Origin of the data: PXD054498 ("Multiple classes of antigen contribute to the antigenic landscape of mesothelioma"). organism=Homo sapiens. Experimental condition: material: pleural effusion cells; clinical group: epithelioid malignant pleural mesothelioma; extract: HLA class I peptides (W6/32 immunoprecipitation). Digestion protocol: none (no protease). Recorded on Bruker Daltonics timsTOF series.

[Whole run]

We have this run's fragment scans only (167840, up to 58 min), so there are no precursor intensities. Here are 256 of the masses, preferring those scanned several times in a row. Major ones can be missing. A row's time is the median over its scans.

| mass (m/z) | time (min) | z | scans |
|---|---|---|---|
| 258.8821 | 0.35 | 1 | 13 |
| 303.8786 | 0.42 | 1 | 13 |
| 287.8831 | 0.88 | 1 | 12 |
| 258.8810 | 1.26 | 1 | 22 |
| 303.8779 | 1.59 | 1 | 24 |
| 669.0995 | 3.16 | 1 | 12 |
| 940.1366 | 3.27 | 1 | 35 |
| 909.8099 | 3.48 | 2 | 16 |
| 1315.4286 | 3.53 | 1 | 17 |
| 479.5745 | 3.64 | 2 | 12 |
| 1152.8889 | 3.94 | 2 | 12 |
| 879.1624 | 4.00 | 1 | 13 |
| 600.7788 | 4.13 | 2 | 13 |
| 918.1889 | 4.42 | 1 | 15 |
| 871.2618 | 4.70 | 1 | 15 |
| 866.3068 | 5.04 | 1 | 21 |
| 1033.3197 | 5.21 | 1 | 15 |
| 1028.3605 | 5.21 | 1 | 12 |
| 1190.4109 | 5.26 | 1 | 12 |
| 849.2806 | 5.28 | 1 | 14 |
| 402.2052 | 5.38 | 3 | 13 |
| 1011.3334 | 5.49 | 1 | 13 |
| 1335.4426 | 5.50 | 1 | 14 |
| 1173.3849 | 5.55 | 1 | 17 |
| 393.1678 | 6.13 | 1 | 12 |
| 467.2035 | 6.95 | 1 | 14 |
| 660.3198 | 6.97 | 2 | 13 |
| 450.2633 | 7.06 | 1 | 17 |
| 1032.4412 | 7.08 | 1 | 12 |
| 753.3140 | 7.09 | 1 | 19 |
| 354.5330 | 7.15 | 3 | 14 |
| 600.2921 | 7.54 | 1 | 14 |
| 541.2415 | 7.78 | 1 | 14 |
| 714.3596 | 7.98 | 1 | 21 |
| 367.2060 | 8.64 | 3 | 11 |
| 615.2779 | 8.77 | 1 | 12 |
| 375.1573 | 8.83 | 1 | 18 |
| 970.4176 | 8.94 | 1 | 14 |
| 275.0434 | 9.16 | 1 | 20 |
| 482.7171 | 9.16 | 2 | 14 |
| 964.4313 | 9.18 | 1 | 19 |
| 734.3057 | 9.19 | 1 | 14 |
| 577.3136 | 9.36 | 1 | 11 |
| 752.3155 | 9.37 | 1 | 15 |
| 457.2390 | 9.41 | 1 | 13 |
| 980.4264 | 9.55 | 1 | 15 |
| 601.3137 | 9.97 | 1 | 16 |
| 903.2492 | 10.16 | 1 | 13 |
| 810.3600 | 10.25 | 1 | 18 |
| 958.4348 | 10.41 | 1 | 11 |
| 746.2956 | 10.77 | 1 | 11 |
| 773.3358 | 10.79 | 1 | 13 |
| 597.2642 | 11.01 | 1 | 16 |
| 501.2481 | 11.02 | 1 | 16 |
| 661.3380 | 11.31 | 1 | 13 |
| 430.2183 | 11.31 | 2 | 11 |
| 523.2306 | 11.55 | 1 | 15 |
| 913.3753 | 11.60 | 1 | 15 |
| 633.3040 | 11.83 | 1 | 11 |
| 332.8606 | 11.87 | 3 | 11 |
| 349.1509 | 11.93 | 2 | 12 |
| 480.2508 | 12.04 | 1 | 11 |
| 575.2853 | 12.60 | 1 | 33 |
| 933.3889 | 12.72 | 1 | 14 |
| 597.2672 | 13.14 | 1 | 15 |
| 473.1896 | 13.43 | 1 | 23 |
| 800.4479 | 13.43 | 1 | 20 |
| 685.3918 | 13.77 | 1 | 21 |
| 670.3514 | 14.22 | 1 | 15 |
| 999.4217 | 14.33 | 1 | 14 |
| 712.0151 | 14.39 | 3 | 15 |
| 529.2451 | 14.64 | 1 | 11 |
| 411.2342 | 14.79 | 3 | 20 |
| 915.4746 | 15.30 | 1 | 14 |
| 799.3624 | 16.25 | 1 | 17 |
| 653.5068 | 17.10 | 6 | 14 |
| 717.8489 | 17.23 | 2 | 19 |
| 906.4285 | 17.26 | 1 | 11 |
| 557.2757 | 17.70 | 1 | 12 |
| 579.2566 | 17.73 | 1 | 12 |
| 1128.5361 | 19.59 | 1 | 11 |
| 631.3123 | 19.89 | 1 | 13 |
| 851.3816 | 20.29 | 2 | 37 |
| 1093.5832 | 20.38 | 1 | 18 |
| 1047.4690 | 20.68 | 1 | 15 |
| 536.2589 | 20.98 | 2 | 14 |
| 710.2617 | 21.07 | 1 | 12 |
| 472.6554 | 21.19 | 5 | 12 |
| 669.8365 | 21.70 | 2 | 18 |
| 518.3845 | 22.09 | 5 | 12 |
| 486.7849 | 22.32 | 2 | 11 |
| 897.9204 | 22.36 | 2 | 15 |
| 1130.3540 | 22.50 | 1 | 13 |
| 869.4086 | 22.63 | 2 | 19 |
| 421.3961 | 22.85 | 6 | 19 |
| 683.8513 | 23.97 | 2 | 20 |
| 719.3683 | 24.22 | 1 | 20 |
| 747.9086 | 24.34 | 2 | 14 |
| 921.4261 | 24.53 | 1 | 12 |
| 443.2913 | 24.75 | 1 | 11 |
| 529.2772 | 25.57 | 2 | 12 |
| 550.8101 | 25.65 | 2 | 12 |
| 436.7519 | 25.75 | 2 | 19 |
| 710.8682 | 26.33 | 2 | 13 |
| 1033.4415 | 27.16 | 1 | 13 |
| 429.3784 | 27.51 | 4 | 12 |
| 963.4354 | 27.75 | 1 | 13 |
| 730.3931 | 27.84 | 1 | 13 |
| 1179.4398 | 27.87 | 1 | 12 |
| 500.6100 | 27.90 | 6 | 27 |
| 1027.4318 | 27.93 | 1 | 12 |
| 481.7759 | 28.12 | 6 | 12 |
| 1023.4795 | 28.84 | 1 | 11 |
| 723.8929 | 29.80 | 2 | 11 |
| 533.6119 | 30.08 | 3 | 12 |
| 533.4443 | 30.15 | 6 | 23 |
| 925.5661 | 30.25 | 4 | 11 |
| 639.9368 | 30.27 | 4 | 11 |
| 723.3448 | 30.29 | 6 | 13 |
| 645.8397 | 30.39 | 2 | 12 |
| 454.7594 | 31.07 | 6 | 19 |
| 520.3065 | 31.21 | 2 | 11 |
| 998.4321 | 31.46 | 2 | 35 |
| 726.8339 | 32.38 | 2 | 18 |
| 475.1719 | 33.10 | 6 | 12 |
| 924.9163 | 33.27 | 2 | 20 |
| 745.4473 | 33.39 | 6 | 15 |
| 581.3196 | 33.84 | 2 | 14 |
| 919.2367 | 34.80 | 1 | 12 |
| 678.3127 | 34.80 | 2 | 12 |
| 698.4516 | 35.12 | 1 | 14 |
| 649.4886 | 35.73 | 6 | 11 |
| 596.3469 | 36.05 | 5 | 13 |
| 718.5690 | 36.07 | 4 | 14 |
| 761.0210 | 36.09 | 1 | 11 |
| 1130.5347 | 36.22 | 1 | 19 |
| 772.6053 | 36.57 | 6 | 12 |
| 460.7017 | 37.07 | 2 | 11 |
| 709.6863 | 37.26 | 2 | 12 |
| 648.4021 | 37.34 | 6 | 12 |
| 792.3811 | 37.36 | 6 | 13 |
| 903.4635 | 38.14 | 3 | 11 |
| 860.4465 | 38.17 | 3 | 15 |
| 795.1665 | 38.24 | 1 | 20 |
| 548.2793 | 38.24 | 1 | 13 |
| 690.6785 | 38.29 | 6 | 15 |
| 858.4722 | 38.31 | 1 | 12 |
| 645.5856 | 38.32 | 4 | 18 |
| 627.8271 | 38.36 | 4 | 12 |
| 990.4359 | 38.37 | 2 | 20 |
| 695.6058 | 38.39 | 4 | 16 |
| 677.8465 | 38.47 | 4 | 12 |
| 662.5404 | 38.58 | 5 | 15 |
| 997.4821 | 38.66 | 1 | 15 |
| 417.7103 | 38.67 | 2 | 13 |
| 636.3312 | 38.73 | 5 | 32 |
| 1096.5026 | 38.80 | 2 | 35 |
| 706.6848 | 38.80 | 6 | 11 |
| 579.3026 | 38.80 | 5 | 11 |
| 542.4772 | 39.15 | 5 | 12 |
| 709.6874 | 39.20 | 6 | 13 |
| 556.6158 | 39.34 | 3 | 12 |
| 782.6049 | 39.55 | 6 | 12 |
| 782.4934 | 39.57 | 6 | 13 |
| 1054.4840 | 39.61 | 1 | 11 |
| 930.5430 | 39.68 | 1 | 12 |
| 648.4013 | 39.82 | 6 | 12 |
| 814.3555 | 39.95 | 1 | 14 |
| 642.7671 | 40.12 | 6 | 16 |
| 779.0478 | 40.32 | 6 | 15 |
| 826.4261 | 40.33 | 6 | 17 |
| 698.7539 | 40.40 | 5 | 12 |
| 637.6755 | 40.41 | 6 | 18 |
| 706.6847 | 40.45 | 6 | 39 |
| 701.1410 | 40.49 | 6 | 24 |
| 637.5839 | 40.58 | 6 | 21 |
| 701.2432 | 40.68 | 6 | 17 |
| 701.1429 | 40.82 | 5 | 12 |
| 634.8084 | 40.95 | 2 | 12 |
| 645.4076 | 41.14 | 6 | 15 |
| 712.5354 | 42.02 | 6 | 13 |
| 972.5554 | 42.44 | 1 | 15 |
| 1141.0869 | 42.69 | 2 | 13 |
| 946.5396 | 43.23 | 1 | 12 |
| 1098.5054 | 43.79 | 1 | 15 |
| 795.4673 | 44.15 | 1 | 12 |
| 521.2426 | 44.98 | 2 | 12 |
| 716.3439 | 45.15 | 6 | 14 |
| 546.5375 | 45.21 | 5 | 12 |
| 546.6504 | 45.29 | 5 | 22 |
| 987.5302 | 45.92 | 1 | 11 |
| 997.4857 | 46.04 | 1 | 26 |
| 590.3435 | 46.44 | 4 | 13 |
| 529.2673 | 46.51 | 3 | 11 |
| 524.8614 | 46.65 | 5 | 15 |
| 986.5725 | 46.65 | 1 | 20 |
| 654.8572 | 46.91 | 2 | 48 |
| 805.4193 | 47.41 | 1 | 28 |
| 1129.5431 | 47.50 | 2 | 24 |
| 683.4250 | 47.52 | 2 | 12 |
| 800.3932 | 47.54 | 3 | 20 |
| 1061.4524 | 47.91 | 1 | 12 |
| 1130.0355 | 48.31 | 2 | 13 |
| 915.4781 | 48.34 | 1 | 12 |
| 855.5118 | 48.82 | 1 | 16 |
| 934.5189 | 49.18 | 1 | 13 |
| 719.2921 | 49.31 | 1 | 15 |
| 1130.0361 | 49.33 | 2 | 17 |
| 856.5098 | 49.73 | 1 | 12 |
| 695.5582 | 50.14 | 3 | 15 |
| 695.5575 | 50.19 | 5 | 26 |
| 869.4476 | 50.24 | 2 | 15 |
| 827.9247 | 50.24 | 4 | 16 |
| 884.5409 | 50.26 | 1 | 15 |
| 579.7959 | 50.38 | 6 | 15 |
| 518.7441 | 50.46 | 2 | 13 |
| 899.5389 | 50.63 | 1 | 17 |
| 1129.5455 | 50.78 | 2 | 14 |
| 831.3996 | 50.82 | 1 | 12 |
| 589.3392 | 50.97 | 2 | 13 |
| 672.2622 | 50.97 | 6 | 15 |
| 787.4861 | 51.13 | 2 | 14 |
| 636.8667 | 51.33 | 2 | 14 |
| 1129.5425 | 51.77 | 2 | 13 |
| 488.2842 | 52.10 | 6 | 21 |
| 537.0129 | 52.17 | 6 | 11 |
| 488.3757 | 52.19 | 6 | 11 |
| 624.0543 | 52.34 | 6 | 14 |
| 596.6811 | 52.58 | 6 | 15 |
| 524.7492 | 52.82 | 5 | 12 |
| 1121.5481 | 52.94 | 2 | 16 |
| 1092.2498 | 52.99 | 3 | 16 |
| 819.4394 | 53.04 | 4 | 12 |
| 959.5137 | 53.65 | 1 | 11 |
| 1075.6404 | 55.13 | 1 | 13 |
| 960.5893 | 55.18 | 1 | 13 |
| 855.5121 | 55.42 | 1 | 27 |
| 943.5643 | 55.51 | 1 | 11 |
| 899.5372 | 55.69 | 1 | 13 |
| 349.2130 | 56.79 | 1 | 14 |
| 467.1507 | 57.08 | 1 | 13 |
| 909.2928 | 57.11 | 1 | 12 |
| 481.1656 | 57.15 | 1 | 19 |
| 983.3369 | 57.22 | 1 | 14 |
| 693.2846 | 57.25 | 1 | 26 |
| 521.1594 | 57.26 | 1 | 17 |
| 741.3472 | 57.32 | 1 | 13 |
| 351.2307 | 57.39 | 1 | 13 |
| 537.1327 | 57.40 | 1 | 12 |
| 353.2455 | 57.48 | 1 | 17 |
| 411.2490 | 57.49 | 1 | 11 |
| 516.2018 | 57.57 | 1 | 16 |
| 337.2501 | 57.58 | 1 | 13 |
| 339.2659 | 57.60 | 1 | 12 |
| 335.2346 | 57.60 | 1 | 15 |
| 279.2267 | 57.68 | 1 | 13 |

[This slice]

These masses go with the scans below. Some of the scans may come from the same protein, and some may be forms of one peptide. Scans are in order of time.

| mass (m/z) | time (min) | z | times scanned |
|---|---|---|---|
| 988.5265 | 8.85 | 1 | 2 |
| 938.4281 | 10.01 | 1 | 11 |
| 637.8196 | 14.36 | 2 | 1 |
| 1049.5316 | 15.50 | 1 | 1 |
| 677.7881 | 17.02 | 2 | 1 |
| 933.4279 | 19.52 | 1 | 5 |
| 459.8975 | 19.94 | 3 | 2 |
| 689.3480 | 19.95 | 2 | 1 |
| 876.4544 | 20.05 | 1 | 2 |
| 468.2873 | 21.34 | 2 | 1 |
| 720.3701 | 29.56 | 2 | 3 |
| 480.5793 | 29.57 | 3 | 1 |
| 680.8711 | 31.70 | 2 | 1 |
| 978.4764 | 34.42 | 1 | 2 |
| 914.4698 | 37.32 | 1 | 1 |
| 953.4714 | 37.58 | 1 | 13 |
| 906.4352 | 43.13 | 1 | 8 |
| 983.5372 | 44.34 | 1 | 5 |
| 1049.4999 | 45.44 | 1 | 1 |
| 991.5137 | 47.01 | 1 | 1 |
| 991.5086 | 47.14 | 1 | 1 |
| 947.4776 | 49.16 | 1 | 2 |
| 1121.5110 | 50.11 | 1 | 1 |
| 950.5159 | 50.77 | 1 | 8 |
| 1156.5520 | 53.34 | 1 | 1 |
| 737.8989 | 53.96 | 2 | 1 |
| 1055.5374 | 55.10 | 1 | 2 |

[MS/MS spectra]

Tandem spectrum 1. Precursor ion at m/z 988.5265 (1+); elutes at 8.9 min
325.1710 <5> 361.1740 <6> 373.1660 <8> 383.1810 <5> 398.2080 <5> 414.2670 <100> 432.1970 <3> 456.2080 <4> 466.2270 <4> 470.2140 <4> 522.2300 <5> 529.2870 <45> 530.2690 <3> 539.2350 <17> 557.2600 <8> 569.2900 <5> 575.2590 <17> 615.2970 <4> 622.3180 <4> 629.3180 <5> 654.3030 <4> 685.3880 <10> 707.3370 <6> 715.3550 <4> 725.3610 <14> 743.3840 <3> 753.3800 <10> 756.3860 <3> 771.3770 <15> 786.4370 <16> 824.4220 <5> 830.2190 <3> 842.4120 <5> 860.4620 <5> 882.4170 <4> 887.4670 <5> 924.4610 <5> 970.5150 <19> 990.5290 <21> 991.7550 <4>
Marked peaks: 414.27 -> y4, 529.29 -> y5, 685.39 -> y7, 786.44 -> y8, 887.47 -> y9, 361.17 -> b4, 575.26 -> b6, 771.38 -> b8, 842.41 -> b9, 557.26 -> b6-H2O, 654.30 -> b7-H2O, 753.38 -> b8-H2O, 824.42 -> b9-H2O, 743.38 -> a8, 970.52 -> precursor-H2O, 373.17 -> int(TGVD), 383.18 -> int(DPVA)
Leading candidate: TTTGVDPVAK (prob. 99%)
From: Sterol regulatory element-binding protein 1 (SREBF1, P36956)

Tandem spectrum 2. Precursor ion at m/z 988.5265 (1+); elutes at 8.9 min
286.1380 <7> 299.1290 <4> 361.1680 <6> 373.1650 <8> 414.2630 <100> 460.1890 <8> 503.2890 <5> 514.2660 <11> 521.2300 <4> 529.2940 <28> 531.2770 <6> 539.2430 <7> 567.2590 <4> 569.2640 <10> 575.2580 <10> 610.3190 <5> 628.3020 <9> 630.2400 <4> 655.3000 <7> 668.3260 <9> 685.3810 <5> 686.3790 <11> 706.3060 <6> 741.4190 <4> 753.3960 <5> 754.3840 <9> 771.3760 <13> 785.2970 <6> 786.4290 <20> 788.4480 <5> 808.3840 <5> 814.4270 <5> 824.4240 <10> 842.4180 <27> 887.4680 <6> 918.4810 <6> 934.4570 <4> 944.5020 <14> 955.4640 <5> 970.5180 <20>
Same precursor as scan 1 and at about the same time. Shared peaks include that scan's b6, b8, b9, y4, y5, y7, y8 and y9.
Marked peaks: 414.26 -> y4, 529.29 -> y5, 685.38 -> y7, 786.43 -> y8, 887.47 -> y9, 361.17 -> b4, 575.26 -> b6, 771.38 -> b8, 842.42 -> b9, 814.43 -> a9, 970.52 -> precursor-H2O, 373.17 -> int(TGVD)
Leading candidate: TTTGVDPVAK (prob. 99%)
From: Sterol regulatory element-binding protein 1 (SREBF1, P36956)

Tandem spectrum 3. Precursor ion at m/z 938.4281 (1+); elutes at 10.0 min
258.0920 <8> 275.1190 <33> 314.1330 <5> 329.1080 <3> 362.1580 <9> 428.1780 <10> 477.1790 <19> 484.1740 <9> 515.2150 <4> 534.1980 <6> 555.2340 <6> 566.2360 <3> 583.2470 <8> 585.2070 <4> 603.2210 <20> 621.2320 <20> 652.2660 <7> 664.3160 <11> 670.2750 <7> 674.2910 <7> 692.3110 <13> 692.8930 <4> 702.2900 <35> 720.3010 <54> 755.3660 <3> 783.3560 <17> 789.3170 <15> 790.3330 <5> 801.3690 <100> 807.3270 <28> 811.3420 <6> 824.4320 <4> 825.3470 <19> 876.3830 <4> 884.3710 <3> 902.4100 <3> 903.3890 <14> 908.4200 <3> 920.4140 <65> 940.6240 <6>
Marked peaks: 664.32 -> y7, 801.37 -> y8, 275.12 -> b2, 362.16 -> b3, 477.18 -> b4, 534.20 -> b5, 621.23 -> b6, 720.30 -> b7, 807.33 -> b8, 783.36 -> y8-H2O, 603.22 -> b6-H2O, 702.29 -> b7-H2O, 789.32 -> b8-H2O, 692.31 -> a7, 920.41 -> precursor-H2O, 790.33 -> b8-H2O 13C
Leading candidate: HHSDGSVSL (prob. 99%)
From: Tapasin (TAPBP, O15533)

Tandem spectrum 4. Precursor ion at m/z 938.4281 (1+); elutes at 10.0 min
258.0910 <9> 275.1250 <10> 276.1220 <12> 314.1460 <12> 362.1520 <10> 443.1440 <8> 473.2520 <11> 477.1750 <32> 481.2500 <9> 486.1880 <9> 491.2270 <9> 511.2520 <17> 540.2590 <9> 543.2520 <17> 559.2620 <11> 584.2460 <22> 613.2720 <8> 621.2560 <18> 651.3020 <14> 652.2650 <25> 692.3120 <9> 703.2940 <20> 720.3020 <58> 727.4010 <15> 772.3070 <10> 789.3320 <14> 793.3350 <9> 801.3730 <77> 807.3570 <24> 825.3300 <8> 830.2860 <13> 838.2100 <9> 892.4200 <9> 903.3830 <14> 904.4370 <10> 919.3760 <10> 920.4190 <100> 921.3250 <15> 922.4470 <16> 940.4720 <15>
The same precursor as scan 3 and at about the same time. The peaks in common include scan 3's b2, b3, b4, b7 and y8.
Marked peaks: 801.37 -> y8, 275.13 -> b2, 362.15 -> b3, 477.18 -> b4, 621.26 -> b6, 720.30 -> b7, 807.36 -> b8, 559.26 -> y6-H2O, 789.33 -> b8-H2O, 692.31 -> a7, 920.42 -> precursor-H2O
Leading candidate: HHSDGSVSL (prob. 99%)
From: Tapasin (TAPBP, O15533)

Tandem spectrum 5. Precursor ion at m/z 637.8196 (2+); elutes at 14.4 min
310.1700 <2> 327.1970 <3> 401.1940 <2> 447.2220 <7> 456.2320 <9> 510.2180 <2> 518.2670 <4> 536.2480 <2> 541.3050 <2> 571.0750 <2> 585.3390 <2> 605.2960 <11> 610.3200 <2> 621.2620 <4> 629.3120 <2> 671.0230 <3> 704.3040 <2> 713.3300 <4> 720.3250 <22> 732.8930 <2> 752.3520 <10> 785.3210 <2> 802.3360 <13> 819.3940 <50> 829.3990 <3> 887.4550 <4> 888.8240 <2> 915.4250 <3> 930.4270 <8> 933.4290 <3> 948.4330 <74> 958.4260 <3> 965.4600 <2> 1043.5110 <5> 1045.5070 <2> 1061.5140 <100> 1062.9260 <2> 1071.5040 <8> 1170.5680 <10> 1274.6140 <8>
Marked peaks: 310.17 -> y2, 447.22 -> y3, 518.27 -> y4, 605.30 -> y5, 720.33 -> y6, 819.39 -> y7, 948.43 -> y8, 1061.51 -> y9, 327.20 -> b3, 456.23 -> b4, 965.46 -> b9, 401.19 -> y7-H2O++, 930.43 -> y8-H2O, 1043.51 -> y9-H2O, 629.31 -> precursor-NH3++, 1274.61 -> precursor
Leading candidate: NVIEVDSAHYK (prob. 99%)
From: E3 ubiquitin-protein ligase DTX3L (DTX3L, Q8TDB6)

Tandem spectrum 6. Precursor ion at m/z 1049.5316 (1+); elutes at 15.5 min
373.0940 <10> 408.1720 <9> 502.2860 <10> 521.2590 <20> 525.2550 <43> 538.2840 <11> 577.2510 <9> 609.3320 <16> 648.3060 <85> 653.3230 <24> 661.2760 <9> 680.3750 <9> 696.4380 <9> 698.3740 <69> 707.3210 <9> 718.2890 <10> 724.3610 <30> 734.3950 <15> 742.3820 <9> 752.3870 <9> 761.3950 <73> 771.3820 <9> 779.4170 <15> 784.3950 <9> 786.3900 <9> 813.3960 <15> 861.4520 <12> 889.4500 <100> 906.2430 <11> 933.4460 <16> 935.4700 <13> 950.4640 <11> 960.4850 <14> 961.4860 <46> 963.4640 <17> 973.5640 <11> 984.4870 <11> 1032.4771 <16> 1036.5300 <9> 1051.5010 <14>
Marked peaks: 698.37 -> y8, 813.40 -> y9, 950.46 -> y10, 648.31 -> b7, 761.40 -> b8, 889.45 -> b9, 960.49 -> b10, 933.45 -> y10-NH3, 861.45 -> a9, 1032.48 -> precursor-NH3
Leading candidate: VHDPAGALQAA (prob. 99%)
From: Tapasin (TAPBP, O15533)

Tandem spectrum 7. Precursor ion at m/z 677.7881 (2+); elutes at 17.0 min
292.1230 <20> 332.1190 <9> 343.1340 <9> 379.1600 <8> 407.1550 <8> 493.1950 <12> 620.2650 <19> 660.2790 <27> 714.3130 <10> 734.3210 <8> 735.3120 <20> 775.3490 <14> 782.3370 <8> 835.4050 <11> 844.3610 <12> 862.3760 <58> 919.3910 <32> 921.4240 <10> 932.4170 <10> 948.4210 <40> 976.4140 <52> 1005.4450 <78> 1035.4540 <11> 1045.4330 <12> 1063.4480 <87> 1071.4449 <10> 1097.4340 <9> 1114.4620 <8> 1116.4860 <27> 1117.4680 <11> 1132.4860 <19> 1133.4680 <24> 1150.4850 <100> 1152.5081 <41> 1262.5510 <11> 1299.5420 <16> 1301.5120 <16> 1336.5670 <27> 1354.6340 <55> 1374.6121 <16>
Marked peaks: 292.12 -> y2, 379.16 -> y3, 493.20 -> y5, 735.31 -> y7, 948.42 -> y9, 1005.45 -> y10, 1152.51 -> y11, 407.16 -> b4, 620.27 -> b6, 734.32 -> b7, 862.38 -> b8, 919.39 -> b9, 976.41 -> b10, 1063.45 -> b11, 1150.49 -> b12, 332.12 -> b3-H2O, 844.36 -> b8-H2O, 1045.43 -> b11-H2O, 1132.49 -> b12-H2O, 1133.47 -> b12-NH3, 1035.45 -> a11
Leading candidate: DSFGGRNQGGSSW (prob. 99%)
From: DBIRD complex subunit ZNF326 (ZNF326, Q5BKZ1)

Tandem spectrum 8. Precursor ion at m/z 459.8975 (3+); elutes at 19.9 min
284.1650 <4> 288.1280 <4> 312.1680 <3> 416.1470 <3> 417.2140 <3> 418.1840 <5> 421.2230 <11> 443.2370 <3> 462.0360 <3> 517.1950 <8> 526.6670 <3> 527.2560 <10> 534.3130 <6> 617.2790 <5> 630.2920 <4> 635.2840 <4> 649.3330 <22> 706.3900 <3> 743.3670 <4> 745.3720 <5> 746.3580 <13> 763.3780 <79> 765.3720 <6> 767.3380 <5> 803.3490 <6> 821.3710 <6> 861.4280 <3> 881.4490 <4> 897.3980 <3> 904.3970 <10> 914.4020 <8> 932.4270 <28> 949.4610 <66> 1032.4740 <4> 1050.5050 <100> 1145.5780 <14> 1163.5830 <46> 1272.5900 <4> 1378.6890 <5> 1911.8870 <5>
Marked peaks: 284.17 -> y2, 421.22 -> y3, 534.31 -> y4, 649.33 -> y5, 763.38 -> y6, 949.46 -> y7, 1050.51 -> y8, 1163.58 -> y9, 745.37 -> y6-H2O, 746.36 -> y6-NH3, 932.43 -> y7-NH3, 1032.47 -> y8-H2O, 1145.58 -> y9-H2O, 288.13 -> int(TW), 416.15 -> int(WND), 517.20 -> int(TWND)
Leading candidate: DVITWNDIHHK (prob. 99%)
From: E3 ubiquitin-protein ligase DTX3L (DTX3L, Q8TDB6)

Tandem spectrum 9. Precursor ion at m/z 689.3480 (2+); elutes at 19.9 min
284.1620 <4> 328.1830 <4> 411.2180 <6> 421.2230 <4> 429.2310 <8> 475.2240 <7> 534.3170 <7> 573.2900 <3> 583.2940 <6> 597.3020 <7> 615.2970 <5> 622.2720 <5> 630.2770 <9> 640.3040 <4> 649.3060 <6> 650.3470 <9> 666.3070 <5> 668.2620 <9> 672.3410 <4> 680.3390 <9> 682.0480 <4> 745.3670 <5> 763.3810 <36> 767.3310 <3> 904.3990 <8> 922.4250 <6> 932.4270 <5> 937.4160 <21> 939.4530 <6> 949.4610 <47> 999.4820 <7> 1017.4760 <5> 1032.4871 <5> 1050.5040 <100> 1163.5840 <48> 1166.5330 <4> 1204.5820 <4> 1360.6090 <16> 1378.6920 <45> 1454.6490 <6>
Same neutral mass as scan 8, at another charge and at about the same time. The peaks in common include that scan's y2, y3, y4, y6, y7, y8 and y9.
Marked peaks: 284.16 -> y2, 421.22 -> y3, 534.32 -> y4, 763.38 -> y6, 949.46 -> y7, 475.22 -> y7++, 1050.50 -> y8, 1163.58 -> y9, 328.18 -> b3, 429.23 -> b4, 615.30 -> b5, 745.37 -> y6-H2O, 932.43 -> y7-NH3, 1032.49 -> y8-H2O, 573.29 -> y9-H2O++, 411.22 -> b4-H2O, 597.30 -> b5-H2O, 939.45 -> b8-H2O, 680.34 -> precursor-H2O++
Leading candidate: DVITWNDIHHK (prob. 99%)
From: E3 ubiquitin-protein ligase DTX3L (DTX3L, Q8TDB6)

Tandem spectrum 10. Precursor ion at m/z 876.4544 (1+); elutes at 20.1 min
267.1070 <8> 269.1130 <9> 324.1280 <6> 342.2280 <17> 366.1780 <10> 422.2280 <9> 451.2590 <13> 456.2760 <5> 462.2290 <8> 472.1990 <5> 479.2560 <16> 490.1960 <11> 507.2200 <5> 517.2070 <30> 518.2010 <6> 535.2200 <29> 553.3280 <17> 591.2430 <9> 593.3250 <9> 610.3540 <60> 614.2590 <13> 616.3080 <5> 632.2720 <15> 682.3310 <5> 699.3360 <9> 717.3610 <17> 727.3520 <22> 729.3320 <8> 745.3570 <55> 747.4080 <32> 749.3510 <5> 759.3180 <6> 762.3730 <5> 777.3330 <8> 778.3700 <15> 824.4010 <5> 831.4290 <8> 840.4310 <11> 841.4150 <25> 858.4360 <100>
Marked peaks: 456.28 -> y4, 553.33 -> y5, 610.35 -> y6, 747.41 -> y7, 267.11 -> b2, 324.13 -> b3, 535.22 -> b5, 632.27 -> b6, 745.36 -> b7, 593.33 -> y6-NH3, 517.21 -> b5-H2O, 518.20 -> b5-NH3, 614.26 -> b6-H2O, 727.35 -> b7-H2O, 507.22 -> a5, 717.36 -> a7, 858.44 -> precursor-H2O, 366.18 -> int(GPNP)
Leading candidate: EHGPNPIL (prob. 99%)
From: Histone deacetylase 7 (HDAC7, Q8WUI4)

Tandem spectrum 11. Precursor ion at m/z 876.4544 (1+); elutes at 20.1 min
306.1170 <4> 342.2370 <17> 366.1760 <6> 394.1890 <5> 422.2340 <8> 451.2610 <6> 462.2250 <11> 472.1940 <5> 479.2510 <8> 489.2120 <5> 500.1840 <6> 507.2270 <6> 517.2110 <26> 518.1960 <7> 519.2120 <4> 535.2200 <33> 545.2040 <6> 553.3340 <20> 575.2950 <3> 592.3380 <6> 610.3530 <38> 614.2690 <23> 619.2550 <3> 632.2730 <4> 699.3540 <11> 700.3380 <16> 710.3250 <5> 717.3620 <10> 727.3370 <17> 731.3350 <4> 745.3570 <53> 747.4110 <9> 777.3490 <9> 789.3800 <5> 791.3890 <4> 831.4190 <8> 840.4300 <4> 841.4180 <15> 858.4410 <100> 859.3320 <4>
Same precursor as scan 10 and at about the same time. The peaks in common include scan 10's b5, b6, b7, y5, y6 and y7.
Marked peaks: 342.24 -> y3, 553.33 -> y5, 610.35 -> y6, 747.41 -> y7, 535.22 -> b5, 632.27 -> b6, 745.36 -> b7, 517.21 -> b5-H2O, 518.20 -> b5-NH3, 614.27 -> b6-H2O, 727.34 -> b7-H2O, 507.23 -> a5, 717.36 -> a7, 858.44 -> precursor-H2O, 366.18 -> int(GPNP), 422.23 -> int(PNPI)
Leading candidate: EHGPNPIL (prob. 99%)
From: Histone deacetylase 7 (HDAC7, Q8WUI4)

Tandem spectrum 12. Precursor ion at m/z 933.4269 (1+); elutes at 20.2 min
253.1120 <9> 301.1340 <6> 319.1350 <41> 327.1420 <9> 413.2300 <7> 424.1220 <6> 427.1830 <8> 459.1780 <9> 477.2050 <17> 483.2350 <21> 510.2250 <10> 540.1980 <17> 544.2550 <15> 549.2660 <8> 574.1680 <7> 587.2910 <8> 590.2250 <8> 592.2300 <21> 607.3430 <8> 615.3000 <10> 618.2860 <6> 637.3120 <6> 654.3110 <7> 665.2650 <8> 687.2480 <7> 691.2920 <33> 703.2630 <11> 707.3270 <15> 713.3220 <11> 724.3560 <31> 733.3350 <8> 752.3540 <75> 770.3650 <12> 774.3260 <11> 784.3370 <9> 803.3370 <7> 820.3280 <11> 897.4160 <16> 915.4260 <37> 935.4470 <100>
Marked peaks: 319.14 -> y2, 477.21 -> y4, 592.23 -> y5, 691.29 -> y6, 820.33 -> y7, 544.26 -> b5, 615.30 -> b6, 752.35 -> b7, 459.18 -> y4-H2O, 587.29 -> a6, 724.36 -> a7, 915.43 -> precursor-H2O
Leading candidate: IEVDSAHY (prob. 99%)
From: E3 ubiquitin-protein ligase DTX3L (DTX3L, Q8TDB6)

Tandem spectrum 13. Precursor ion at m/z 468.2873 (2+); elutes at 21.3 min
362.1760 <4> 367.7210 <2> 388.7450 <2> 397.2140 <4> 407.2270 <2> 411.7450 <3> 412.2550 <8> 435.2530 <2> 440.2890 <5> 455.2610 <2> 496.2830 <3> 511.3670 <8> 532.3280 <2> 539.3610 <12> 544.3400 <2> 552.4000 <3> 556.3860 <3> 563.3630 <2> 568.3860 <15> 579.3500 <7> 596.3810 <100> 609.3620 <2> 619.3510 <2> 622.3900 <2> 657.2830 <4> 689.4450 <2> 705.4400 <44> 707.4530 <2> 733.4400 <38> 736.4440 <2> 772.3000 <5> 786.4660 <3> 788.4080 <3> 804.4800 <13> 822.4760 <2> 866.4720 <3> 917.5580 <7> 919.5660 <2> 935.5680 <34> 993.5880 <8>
Marked peaks: 397.21 -> y4, 496.28 -> y5, 609.36 -> y6, 440.29 -> b4, 539.36 -> b5, 596.38 -> b6, 733.44 -> b7, 804.48 -> b8, 579.35 -> b6-NH3, 786.47 -> b8-H2O, 511.37 -> a5, 568.39 -> a6, 705.44 -> a7, 935.57 -> precursor
Leading candidate: GRILVGHAL (prob. 99%)
From: RNA exonuclease 4 (REXO4, Q9GZR2)

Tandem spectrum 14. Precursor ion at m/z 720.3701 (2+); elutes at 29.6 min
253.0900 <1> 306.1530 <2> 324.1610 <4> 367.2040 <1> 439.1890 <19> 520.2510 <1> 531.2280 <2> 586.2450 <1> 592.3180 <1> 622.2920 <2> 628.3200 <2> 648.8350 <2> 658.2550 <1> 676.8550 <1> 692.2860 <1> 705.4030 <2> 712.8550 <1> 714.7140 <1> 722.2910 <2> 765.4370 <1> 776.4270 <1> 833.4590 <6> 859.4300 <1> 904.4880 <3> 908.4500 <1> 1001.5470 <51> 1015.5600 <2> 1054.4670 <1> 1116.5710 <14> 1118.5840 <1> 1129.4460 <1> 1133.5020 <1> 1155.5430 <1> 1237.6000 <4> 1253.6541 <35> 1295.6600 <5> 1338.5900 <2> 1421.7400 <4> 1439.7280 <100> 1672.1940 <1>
Marked peaks: 592.32 -> y5, 705.40 -> y6, 776.43 -> y7, 833.46 -> y8, 904.49 -> y9, 1001.55 -> y10, 1116.57 -> y11, 1253.65 -> y12, 676.86 -> y13++, 324.16 -> b3, 439.19 -> b4, 306.15 -> b3-H2O, 1439.73 -> precursor, 253.09 -> int(HD)
Leading candidate: SVHDPAGALQAAFR (prob. 99%)
From: Tapasin (TAPBP, O15533)

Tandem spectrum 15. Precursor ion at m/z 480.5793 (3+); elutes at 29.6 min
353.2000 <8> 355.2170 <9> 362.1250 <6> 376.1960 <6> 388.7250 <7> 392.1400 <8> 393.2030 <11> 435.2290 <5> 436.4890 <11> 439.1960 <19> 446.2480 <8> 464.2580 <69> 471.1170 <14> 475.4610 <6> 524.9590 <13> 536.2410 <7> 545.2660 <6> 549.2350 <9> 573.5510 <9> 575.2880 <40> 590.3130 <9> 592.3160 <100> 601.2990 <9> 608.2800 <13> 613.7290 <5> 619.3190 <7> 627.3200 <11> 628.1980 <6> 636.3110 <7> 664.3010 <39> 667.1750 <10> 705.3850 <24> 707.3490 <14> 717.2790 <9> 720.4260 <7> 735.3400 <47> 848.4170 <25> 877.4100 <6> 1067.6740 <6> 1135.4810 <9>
Marked peaks: 464.26 -> y4, 592.32 -> y5, 705.39 -> y6, 353.20 -> y6++, 388.73 -> y7++, 627.32 -> y12++, 439.20 -> b4, 536.24 -> b5, 664.30 -> b7, 735.34 -> b8, 848.42 -> b9, 376.20 -> y3-NH3, 446.25 -> y4-H2O, 575.29 -> y5-NH3, 636.31 -> a7, 707.35 -> a8
Leading candidate: SVHDPAGALQAAFR (prob. 99%)
From: Tapasin (TAPBP, O15533)

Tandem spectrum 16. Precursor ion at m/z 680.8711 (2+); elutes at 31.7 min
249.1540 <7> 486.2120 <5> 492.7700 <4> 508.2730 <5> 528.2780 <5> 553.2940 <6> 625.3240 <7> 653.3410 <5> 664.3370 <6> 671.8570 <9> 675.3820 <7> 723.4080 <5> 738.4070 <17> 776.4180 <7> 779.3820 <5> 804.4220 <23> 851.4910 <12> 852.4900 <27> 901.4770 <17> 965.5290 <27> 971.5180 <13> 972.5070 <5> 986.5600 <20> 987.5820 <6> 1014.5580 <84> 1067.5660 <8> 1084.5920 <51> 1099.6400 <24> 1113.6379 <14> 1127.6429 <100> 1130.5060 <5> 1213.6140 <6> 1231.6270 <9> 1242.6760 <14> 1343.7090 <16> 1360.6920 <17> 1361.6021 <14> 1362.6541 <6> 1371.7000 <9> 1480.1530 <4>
Marked peaks: 971.52 -> y8, 1084.59 -> y9, 675.38 -> b5, 804.42 -> b6, 901.48 -> b7, 1014.56 -> b8, 1127.64 -> b9, 1067.57 -> y9-NH3, 776.42 -> a6, 986.56 -> a8, 1099.64 -> a9, 528.28 -> int(IERE), 972.51 -> y8 13C
Leading candidate: YIIEREPLINT (prob. 99%)
From: Trafficking protein particle complex subunit 5 (TRAPPC5, Q8IUR0)

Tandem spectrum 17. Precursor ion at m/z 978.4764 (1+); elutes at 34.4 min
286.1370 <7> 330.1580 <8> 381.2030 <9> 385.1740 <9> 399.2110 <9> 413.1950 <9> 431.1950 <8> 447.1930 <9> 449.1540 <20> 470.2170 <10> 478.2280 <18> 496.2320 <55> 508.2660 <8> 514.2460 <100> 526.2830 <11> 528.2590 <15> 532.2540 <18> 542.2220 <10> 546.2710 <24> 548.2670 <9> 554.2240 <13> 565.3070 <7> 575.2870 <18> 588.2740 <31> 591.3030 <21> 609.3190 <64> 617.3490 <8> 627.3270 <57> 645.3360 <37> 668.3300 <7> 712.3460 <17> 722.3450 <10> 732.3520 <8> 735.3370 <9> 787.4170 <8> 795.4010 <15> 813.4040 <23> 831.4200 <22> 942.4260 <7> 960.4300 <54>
Marked peaks: 532.25 -> y5, 645.34 -> y6, 546.27 -> b5, 732.35 -> b7, 831.42 -> b8, 514.25 -> y5-H2O, 627.33 -> y6-H2O, 813.40 -> b8-H2O, 286.14 -> int(VAD)
Leading candidate: FEGIVADVE (prob. 95%)
From: Signal-induced proliferation-associated 1-like protein 2 (SIPA1L2, Q9P2F8)

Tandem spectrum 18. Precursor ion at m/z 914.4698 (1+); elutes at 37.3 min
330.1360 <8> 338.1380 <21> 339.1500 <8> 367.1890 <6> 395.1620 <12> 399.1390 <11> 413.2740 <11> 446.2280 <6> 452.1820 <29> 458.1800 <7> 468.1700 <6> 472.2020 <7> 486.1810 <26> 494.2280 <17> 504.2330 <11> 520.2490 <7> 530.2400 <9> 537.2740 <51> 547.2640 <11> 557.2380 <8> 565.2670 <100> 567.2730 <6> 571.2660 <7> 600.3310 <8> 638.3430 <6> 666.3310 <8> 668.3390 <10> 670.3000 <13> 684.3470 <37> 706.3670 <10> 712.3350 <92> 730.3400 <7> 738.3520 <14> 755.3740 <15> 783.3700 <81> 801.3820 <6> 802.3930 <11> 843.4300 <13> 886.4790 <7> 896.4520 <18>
Marked peaks: 706.37 -> y7, 843.43 -> y8, 338.14 -> b3, 395.16 -> b4, 452.18 -> b5, 565.27 -> b6, 712.34 -> b7, 783.37 -> b8, 547.26 -> b6-H2O, 537.27 -> a6, 684.35 -> a7, 755.37 -> a8, 896.45 -> precursor-H2O
Leading candidate: AHEGGIFAL (prob. 99%)
From: Echinoderm microtubule-associated protein-like 1 (EML1, O00423)

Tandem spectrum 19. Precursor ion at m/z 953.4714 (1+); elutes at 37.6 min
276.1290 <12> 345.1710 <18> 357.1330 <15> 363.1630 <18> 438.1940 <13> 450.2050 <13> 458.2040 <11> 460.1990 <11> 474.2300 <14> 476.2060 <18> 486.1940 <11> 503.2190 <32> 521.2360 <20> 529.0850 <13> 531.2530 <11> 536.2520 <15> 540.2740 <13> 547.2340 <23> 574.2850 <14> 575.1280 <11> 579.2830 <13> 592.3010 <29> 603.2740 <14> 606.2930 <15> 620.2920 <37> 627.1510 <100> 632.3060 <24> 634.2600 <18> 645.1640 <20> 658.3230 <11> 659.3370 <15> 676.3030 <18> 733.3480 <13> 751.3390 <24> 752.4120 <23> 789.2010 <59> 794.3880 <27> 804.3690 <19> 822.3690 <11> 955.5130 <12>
Marked peaks: 276.13 -> b2, 363.16 -> b3, 450.21 -> b4, 521.24 -> b5, 620.29 -> b6, 751.34 -> b7, 822.37 -> b8, 503.22 -> b5-H2O, 603.27 -> b6-NH3, 733.35 -> b7-H2O, 804.37 -> b8-H2O, 592.30 -> a6, 794.39 -> a8, 345.17 -> int(SSAV)
Leading candidate: FQSSAVMAL (prob. 99%)
From: Histone H3.1 (H3C1, P68431) (or a close relative)

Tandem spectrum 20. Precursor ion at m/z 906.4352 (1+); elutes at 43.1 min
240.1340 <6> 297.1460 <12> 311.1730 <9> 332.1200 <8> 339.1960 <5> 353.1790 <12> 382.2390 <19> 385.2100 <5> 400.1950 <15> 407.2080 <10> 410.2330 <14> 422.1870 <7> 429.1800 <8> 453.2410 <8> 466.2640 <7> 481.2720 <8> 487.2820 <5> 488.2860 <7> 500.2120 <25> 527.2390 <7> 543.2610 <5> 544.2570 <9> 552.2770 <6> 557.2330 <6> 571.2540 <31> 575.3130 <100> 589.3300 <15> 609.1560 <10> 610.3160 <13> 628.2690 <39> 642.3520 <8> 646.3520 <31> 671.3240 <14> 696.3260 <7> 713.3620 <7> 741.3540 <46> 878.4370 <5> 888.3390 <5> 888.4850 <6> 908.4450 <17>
Marked peaks: 575.31 -> y6, 646.35 -> y7, 332.12 -> b3, 429.18 -> b4, 500.21 -> b5, 571.25 -> b6, 628.27 -> b7, 741.35 -> b8, 543.26 -> a6, 713.36 -> a8, 240.13 -> int(APA), 311.17 -> int(APAA), 410.23 -> int(PAAGL)
Leading candidate: MEAPAAGLF (prob. 99%)
From: Dolichyl-diphosphooligosaccharide--protein glycosyltransferase subunit 1 (RPN1, P04843)

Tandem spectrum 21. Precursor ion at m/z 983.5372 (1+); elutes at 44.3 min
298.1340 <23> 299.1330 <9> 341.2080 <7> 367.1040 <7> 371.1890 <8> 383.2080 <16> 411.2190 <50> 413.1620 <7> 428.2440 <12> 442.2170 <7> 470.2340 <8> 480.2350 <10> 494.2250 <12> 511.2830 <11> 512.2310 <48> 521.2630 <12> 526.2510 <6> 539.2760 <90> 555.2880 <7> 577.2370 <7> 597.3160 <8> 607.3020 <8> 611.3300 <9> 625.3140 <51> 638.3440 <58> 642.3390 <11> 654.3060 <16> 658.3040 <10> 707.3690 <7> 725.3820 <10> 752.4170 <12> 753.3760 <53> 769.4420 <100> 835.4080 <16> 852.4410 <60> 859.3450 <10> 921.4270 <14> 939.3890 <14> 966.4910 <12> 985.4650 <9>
Marked peaks: 769.44 -> y7, 512.23 -> b5, 625.31 -> b6, 753.38 -> b7, 852.44 -> b8, 752.42 -> y7-NH3, 494.23 -> b5-H2O, 607.30 -> b6-H2O, 835.41 -> b8-NH3, 597.32 -> a6, 725.38 -> a7, 298.13 -> int(PAE), 371.19 -> int(EIQ), 411.22 -> int(PAEI), 539.28 -> int(PAEIQ), 638.34 -> int(PAEIQV), 299.13 -> int(PAE) 13C
Leading candidate: DVPAEIQVL (prob. 99%)
From: Eukaryotic translation initiation factor 2-alpha kinase 1 (EIF2AK1, Q9BQI3)

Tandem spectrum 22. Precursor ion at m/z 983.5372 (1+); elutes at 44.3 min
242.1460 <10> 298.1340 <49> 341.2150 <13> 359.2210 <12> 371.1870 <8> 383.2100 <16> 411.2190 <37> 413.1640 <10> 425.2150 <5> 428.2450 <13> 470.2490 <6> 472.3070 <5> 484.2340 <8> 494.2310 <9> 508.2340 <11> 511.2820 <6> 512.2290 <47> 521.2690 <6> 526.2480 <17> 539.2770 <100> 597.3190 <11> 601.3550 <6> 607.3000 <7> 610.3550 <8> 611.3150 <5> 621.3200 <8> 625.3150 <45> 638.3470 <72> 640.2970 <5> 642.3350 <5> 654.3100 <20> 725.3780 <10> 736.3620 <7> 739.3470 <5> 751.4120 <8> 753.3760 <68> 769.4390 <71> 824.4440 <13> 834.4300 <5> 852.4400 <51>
Same precursor as scan 21 and at about the same time. Recurring here: that scan's b5, b6, b7, b8 and y7.
Marked peaks: 359.22 -> y3, 472.31 -> y4, 601.36 -> y5, 769.44 -> y7, 512.23 -> b5, 625.32 -> b6, 753.38 -> b7, 852.44 -> b8, 341.22 -> y3-H2O, 751.41 -> y7-H2O, 494.23 -> b5-H2O, 607.30 -> b6-H2O, 736.36 -> b7-NH3, 834.43 -> b8-H2O, 484.23 -> a5, 597.32 -> a6, 725.38 -> a7, 824.44 -> a8, 242.15 -> int(IQ), 298.13 -> int(PAE), 371.19 -> int(EIQ), 411.22 -> int(PAEI), 539.28 -> int(PAEIQ), 638.35 -> int(PAEIQV)
Leading candidate: DVPAEIQVL (prob. 99%)
From: Eukaryotic translation initiation factor 2-alpha kinase 1 (EIF2AK1, Q9BQI3)

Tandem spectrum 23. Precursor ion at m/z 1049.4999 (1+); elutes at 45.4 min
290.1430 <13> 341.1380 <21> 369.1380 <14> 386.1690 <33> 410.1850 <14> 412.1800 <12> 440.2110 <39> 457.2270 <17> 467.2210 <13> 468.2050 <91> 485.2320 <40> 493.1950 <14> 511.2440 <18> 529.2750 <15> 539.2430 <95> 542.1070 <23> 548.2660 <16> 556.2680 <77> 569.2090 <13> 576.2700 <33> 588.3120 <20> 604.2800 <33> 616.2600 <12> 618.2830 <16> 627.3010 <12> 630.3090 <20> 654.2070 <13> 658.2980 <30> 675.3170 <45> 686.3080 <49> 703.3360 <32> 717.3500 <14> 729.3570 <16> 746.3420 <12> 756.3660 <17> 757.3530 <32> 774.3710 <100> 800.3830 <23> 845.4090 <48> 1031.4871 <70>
Marked peaks: 485.23 -> b5, 556.27 -> b6, 703.34 -> b7, 774.37 -> b8, 845.41 -> b9, 467.22 -> b5-H2O, 468.21 -> b5-NH3, 539.24 -> b6-NH3, 686.31 -> b7-NH3, 756.37 -> b8-H2O, 757.35 -> b8-NH3, 1031.49 -> precursor-H2O, 290.14 -> int(AFA)
Leading candidate: QEGAVAFAAW (prob. 99%)
From: Tapasin (TAPBP, O15533)

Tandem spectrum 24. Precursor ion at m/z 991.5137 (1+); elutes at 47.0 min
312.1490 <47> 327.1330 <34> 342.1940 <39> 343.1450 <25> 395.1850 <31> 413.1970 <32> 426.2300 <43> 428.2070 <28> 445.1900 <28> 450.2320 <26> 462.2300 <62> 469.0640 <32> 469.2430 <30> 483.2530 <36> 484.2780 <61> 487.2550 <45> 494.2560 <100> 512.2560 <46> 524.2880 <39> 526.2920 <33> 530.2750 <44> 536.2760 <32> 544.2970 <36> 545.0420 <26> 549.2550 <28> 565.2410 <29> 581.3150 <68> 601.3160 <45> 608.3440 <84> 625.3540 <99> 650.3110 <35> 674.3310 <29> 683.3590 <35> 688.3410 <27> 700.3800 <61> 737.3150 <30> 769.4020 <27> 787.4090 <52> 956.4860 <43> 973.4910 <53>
Marked peaks: 462.23 -> y4, 549.26 -> y5, 650.31 -> y6, 342.19 -> b3, 530.28 -> b5, 700.38 -> b7, 787.41 -> b8, 512.26 -> b5-H2O, 625.35 -> b6-H2O, 769.40 -> b8-H2O, 973.49 -> precursor-H2O
Leading candidate: ELVTSLGSW (prob. 90%)
From: Zinc finger protein 132 (ZNF132, P52740)

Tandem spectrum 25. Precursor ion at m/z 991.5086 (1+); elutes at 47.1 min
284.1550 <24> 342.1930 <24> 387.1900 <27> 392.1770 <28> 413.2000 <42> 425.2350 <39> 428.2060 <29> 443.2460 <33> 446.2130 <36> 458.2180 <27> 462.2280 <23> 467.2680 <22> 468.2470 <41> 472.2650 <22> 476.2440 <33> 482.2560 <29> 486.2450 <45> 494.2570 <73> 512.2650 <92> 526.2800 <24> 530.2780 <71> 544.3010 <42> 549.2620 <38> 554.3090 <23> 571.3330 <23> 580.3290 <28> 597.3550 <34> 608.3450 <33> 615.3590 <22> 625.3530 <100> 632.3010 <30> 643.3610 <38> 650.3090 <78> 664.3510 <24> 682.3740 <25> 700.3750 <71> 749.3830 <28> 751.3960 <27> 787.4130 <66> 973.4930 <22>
The same precursor as scan 24 and at about the same time. Recurring here: that scan's b5, b7, b8, y4, y5 and y6.
Marked peaks: 462.23 -> y4, 549.26 -> y5, 650.31 -> y6, 749.38 -> y7, 443.25 -> b4, 530.28 -> b5, 643.36 -> b6, 700.38 -> b7, 787.41 -> b8, 632.30 -> y6-H2O, 425.24 -> b4-H2O, 512.27 -> b5-H2O, 625.35 -> b6-H2O, 682.37 -> b7-H2O, 615.36 -> a6, 973.49 -> precursor-H2O
Leading candidate: ELVTSLGSW (prob. 99%)
From: Zinc finger protein 132 (ZNF132, P52740)

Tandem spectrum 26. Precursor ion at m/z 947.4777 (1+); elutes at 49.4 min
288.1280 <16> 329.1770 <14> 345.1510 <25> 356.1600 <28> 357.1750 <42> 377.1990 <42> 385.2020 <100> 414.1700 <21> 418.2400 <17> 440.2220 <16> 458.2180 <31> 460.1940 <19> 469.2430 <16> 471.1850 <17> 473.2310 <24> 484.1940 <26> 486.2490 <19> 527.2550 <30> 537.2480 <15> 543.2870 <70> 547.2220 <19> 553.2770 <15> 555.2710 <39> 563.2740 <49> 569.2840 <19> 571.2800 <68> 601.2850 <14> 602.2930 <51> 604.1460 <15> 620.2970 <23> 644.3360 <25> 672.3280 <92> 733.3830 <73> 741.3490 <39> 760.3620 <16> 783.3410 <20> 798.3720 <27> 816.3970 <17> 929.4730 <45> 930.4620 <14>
Marked peaks: 377.20 -> y4, 563.27 -> y5, 620.30 -> y6, 733.38 -> y7, 385.20 -> b4, 571.28 -> b5, 672.33 -> b6, 602.29 -> y6-H2O, 553.28 -> b5-H2O, 741.35 -> b7-H2O, 798.37 -> b8-H2O, 543.29 -> a5, 644.34 -> a6, 929.47 -> precursor-H2O, 930.46 -> precursor-NH3, 288.13 -> int(WT), 345.15 -> int(GWT)
Leading candidate: DVIGWTSGL (prob. 99%)
From: Signal-induced proliferation-associated 1-like protein 2 (SIPA1L2, Q9P2F8)

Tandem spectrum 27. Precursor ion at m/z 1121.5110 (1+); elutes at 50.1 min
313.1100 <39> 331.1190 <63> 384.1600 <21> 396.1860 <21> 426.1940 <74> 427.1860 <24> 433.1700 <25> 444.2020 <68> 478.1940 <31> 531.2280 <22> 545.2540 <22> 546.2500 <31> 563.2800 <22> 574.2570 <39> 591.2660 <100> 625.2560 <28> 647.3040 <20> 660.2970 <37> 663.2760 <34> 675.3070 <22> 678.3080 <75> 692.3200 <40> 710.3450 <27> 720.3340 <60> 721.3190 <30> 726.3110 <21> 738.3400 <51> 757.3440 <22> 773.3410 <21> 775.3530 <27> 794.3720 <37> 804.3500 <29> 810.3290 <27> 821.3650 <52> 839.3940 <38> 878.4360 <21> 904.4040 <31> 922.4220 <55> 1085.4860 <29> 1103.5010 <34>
Marked peaks: 384.16 -> y3, 531.23 -> y4, 678.31 -> y5, 331.12 -> b3, 444.20 -> b4, 591.27 -> b5, 738.34 -> b6, 839.39 -> b7, 660.30 -> y5-H2O, 426.19 -> b4-H2O, 427.19 -> b4-NH3, 574.26 -> b5-NH3, 720.33 -> b6-H2O, 721.32 -> b6-NH3, 821.37 -> b7-H2O, 922.42 -> b8-H2O, 563.28 -> a5, 710.35 -> a6, 1103.50 -> precursor-H2O, 396.19 -> int(FFT)
Leading candidate: DNTIFFTTY (prob. 99%)
From: Sortilin (SORT1, Q99523)

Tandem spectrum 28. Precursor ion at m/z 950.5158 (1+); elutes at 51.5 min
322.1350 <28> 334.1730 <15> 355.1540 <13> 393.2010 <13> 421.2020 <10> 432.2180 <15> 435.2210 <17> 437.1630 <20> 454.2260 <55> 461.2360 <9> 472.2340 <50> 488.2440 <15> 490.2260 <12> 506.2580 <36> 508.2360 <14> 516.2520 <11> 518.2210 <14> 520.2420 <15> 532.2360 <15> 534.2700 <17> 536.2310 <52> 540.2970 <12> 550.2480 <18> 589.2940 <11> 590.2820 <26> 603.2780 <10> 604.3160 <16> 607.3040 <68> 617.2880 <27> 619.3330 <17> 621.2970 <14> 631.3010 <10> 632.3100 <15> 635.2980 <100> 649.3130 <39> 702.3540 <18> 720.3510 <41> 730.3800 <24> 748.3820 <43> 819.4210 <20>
Marked peaks: 472.23 -> b5, 635.30 -> b6, 748.38 -> b7, 819.42 -> b8, 619.33 -> y6-H2O, 454.23 -> b5-H2O, 617.29 -> b6-H2O, 730.38 -> b7-H2O, 607.30 -> a6, 322.14 -> int(TGY), 334.17 -> int(GYL), 421.20 -> int(VTGY), 435.22 -> int(TGYL)
Leading candidate: DVVTGYLAL (prob. 95%)
From: INO80 complex subunit C (INO80C, Q6PI98)

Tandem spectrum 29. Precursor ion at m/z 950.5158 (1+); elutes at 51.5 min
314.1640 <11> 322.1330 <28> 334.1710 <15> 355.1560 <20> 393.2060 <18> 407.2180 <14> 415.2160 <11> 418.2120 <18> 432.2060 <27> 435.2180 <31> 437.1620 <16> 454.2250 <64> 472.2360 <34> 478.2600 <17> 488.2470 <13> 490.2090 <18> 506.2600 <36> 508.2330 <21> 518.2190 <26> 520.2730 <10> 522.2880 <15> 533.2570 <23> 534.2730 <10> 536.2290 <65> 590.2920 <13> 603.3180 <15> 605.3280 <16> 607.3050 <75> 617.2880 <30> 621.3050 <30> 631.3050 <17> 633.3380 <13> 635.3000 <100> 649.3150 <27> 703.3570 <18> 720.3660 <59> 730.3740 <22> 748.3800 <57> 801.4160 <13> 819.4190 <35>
The same precursor as scan 28 and at about the same time. The peaks in common include scan 28's b5, b6, b7 and b8.
Marked peaks: 314.16 -> b3, 415.22 -> b4, 472.24 -> b5, 635.30 -> b6, 748.38 -> b7, 819.42 -> b8, 454.23 -> b5-H2O, 617.29 -> b6-H2O, 730.37 -> b7-H2O, 801.42 -> b8-H2O, 607.31 -> a6, 322.13 -> int(TGY), 334.17 -> int(GYL), 435.22 -> int(TGYL)
Leading candidate: DVVTGYLAL (prob. 99%)
From: INO80 complex subunit C (INO80C, Q6PI98)

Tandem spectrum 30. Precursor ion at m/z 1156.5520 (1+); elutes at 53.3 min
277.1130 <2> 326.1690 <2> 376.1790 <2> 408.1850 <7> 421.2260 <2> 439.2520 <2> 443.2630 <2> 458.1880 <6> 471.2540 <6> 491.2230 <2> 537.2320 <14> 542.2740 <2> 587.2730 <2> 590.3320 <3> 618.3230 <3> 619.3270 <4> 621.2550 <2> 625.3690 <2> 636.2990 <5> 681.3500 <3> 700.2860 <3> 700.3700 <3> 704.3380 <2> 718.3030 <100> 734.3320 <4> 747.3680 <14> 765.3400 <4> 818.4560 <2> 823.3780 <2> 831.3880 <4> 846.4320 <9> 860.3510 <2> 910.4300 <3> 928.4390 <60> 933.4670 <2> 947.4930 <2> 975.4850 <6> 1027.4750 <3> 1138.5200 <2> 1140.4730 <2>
Marked peaks: 458.19 -> y3, 621.26 -> y4, 718.30 -> y5, 831.39 -> y6, 928.44 -> y7, 326.17 -> b3, 439.25 -> b4, 846.43 -> b7, 975.49 -> b8, 700.29 -> y5-H2O, 910.43 -> y7-H2O, 681.35 -> b6-H2O, 947.49 -> a8, 277.11 -> int(FE), 408.19 -> int(PYF), 471.25 -> int(PLPY), 537.23 -> int(PYFE), 618.32 -> int(PLPYF), 747.37 -> int(PLPYFE)
Leading candidate: EVPLPYFEY (prob. 99%)
From: E3 ubiquitin-protein ligase DTX3L (DTX3L, Q8TDB6)

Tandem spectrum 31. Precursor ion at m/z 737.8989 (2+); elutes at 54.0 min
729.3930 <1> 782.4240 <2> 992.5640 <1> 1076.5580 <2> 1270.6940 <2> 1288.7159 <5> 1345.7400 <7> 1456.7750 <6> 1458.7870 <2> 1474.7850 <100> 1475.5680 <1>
Marked peaks: 1076.56 -> y9, 1345.74 -> y11, 1270.69 -> b11, 782.42 -> b6-NH3, 992.56 -> b8-NH3, 729.39 -> precursor-NH3++, 1474.79 -> precursor
Leading candidate: EIRPRFPLFGGW (prob. 90%)
From: Dolichyl-diphosphooligosaccharide--protein glycosyltransferase subunit 1 (RPN1, P04843)

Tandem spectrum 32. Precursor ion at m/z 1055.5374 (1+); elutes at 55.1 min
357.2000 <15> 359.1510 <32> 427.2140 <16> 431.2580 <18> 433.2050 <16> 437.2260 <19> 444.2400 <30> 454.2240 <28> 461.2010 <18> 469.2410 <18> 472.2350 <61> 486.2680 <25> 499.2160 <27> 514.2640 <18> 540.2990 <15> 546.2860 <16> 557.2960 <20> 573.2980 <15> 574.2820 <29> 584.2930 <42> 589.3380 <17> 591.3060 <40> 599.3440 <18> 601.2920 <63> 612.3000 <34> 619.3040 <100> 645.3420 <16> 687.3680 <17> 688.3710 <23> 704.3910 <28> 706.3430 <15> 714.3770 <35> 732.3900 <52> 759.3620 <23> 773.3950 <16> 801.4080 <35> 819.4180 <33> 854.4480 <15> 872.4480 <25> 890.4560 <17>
Marked peaks: 437.23 -> y4, 584.29 -> y5, 359.15 -> b4, 472.24 -> b5, 619.30 -> b6, 732.39 -> b7, 819.42 -> b8, 890.46 -> b9, 454.22 -> b5-H2O, 601.29 -> b6-H2O, 714.38 -> b7-H2O, 801.41 -> b8-H2O, 872.45 -> b9-H2O, 444.24 -> a5, 591.31 -> a6, 704.39 -> a7, 431.26 -> int(GLFL)
Leading candidate: DSVGLFLSAF (prob. 99%)
From: Tapasin (TAPBP, O15533)

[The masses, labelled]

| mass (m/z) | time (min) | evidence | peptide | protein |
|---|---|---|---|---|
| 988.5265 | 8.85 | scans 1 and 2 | TTTGVDPVAK | SREBF1 |
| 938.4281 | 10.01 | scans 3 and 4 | HHSDGSVSL | TAPBP |
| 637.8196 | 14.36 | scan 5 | NVIEVDSAHYK | DTX3L |
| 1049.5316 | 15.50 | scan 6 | VHDPAGALQAA | TAPBP |
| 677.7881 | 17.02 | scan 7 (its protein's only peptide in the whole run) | DSFGGRNQGGSSW | ZNF326 (rests on one peptide) |
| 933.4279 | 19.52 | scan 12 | IEVDSAHY | DTX3L |
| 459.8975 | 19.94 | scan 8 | DVITWNDIHHK | DTX3L |
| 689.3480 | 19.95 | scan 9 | DVITWNDIHHK | DTX3L |
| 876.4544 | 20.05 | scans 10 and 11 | EHGPNPIL | HDAC7 |
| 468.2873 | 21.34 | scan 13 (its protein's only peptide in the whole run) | GRILVGHAL | REXO4 (rests on one peptide) |
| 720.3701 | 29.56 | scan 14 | SVHDPAGALQAAFR | TAPBP |
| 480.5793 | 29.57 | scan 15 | SVHDPAGALQAAFR | TAPBP |
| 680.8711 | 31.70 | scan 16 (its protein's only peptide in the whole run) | YIIEREPLINT | TRAPPC5 (rests on one peptide) |
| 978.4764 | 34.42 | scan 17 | FEGIVADVE | SIPA1L2 |
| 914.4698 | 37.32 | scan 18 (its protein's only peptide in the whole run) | AHEGGIFAL | EML1 (rests on one peptide) |
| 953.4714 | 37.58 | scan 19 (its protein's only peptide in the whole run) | FQSSAVMAL | H3C1 (or a close relative) (rests on one peptide) |
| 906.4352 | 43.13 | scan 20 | MEAPAAGLF | RPN1 |
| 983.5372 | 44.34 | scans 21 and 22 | DVPAEIQVL | EIF2AK1 |
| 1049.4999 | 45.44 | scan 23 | QEGAVAFAAW | TAPBP |
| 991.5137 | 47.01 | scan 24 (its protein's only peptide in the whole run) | ELVTSLGSW | ZNF132 (rests on one peptide) |
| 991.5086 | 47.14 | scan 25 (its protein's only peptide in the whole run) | ELVTSLGSW | ZNF132 (rests on one peptide) |
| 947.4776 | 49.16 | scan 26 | DVIGWTSGL | SIPA1L2 |
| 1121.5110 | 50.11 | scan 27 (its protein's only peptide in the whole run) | DNTIFFTTY | SORT1 (rests on one peptide) |
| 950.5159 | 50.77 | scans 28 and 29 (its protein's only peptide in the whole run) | DVVTGYLAL | INO80C (rests on one peptide) |
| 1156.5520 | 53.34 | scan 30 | EVPLPYFEY | DTX3L |
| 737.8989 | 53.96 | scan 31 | EIRPRFPLFGGW | RPN1 |
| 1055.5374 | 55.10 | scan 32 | DSVGLFLSAF | TAPBP |

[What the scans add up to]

- Scans 3, 4, 6, 14, 15, 23 and 32: 5 peptides of Tapasin (TAPBP, O15533). These scans cover residues 67-80, 232-241, 354-362 and 412-421 of its 448 residues.
- Scans 5, 8, 9, 12 and 30: 4 peptides of E3 ubiquitin-protein ligase DTX3L (DTX3L, Q8TDB6). These scans cover residues 237-245, 376-386 and 699-709 of its 740 residues.
- Scans 17 and 26: 2 peptides of Signal-induced proliferation-associated 1-like protein 2 (SIPA1L2, Q9P2F8). These scans cover residues 899-907 and 967-975 of its 1722 residues.
- Scans 20 and 31: 2 peptides of Dolichyl-diphosphooligosaccharide--protein glycosyltransferase subunit 1 (RPN1, P04843). These scans cover residues 1-9 and 315-326 of its 607 residues.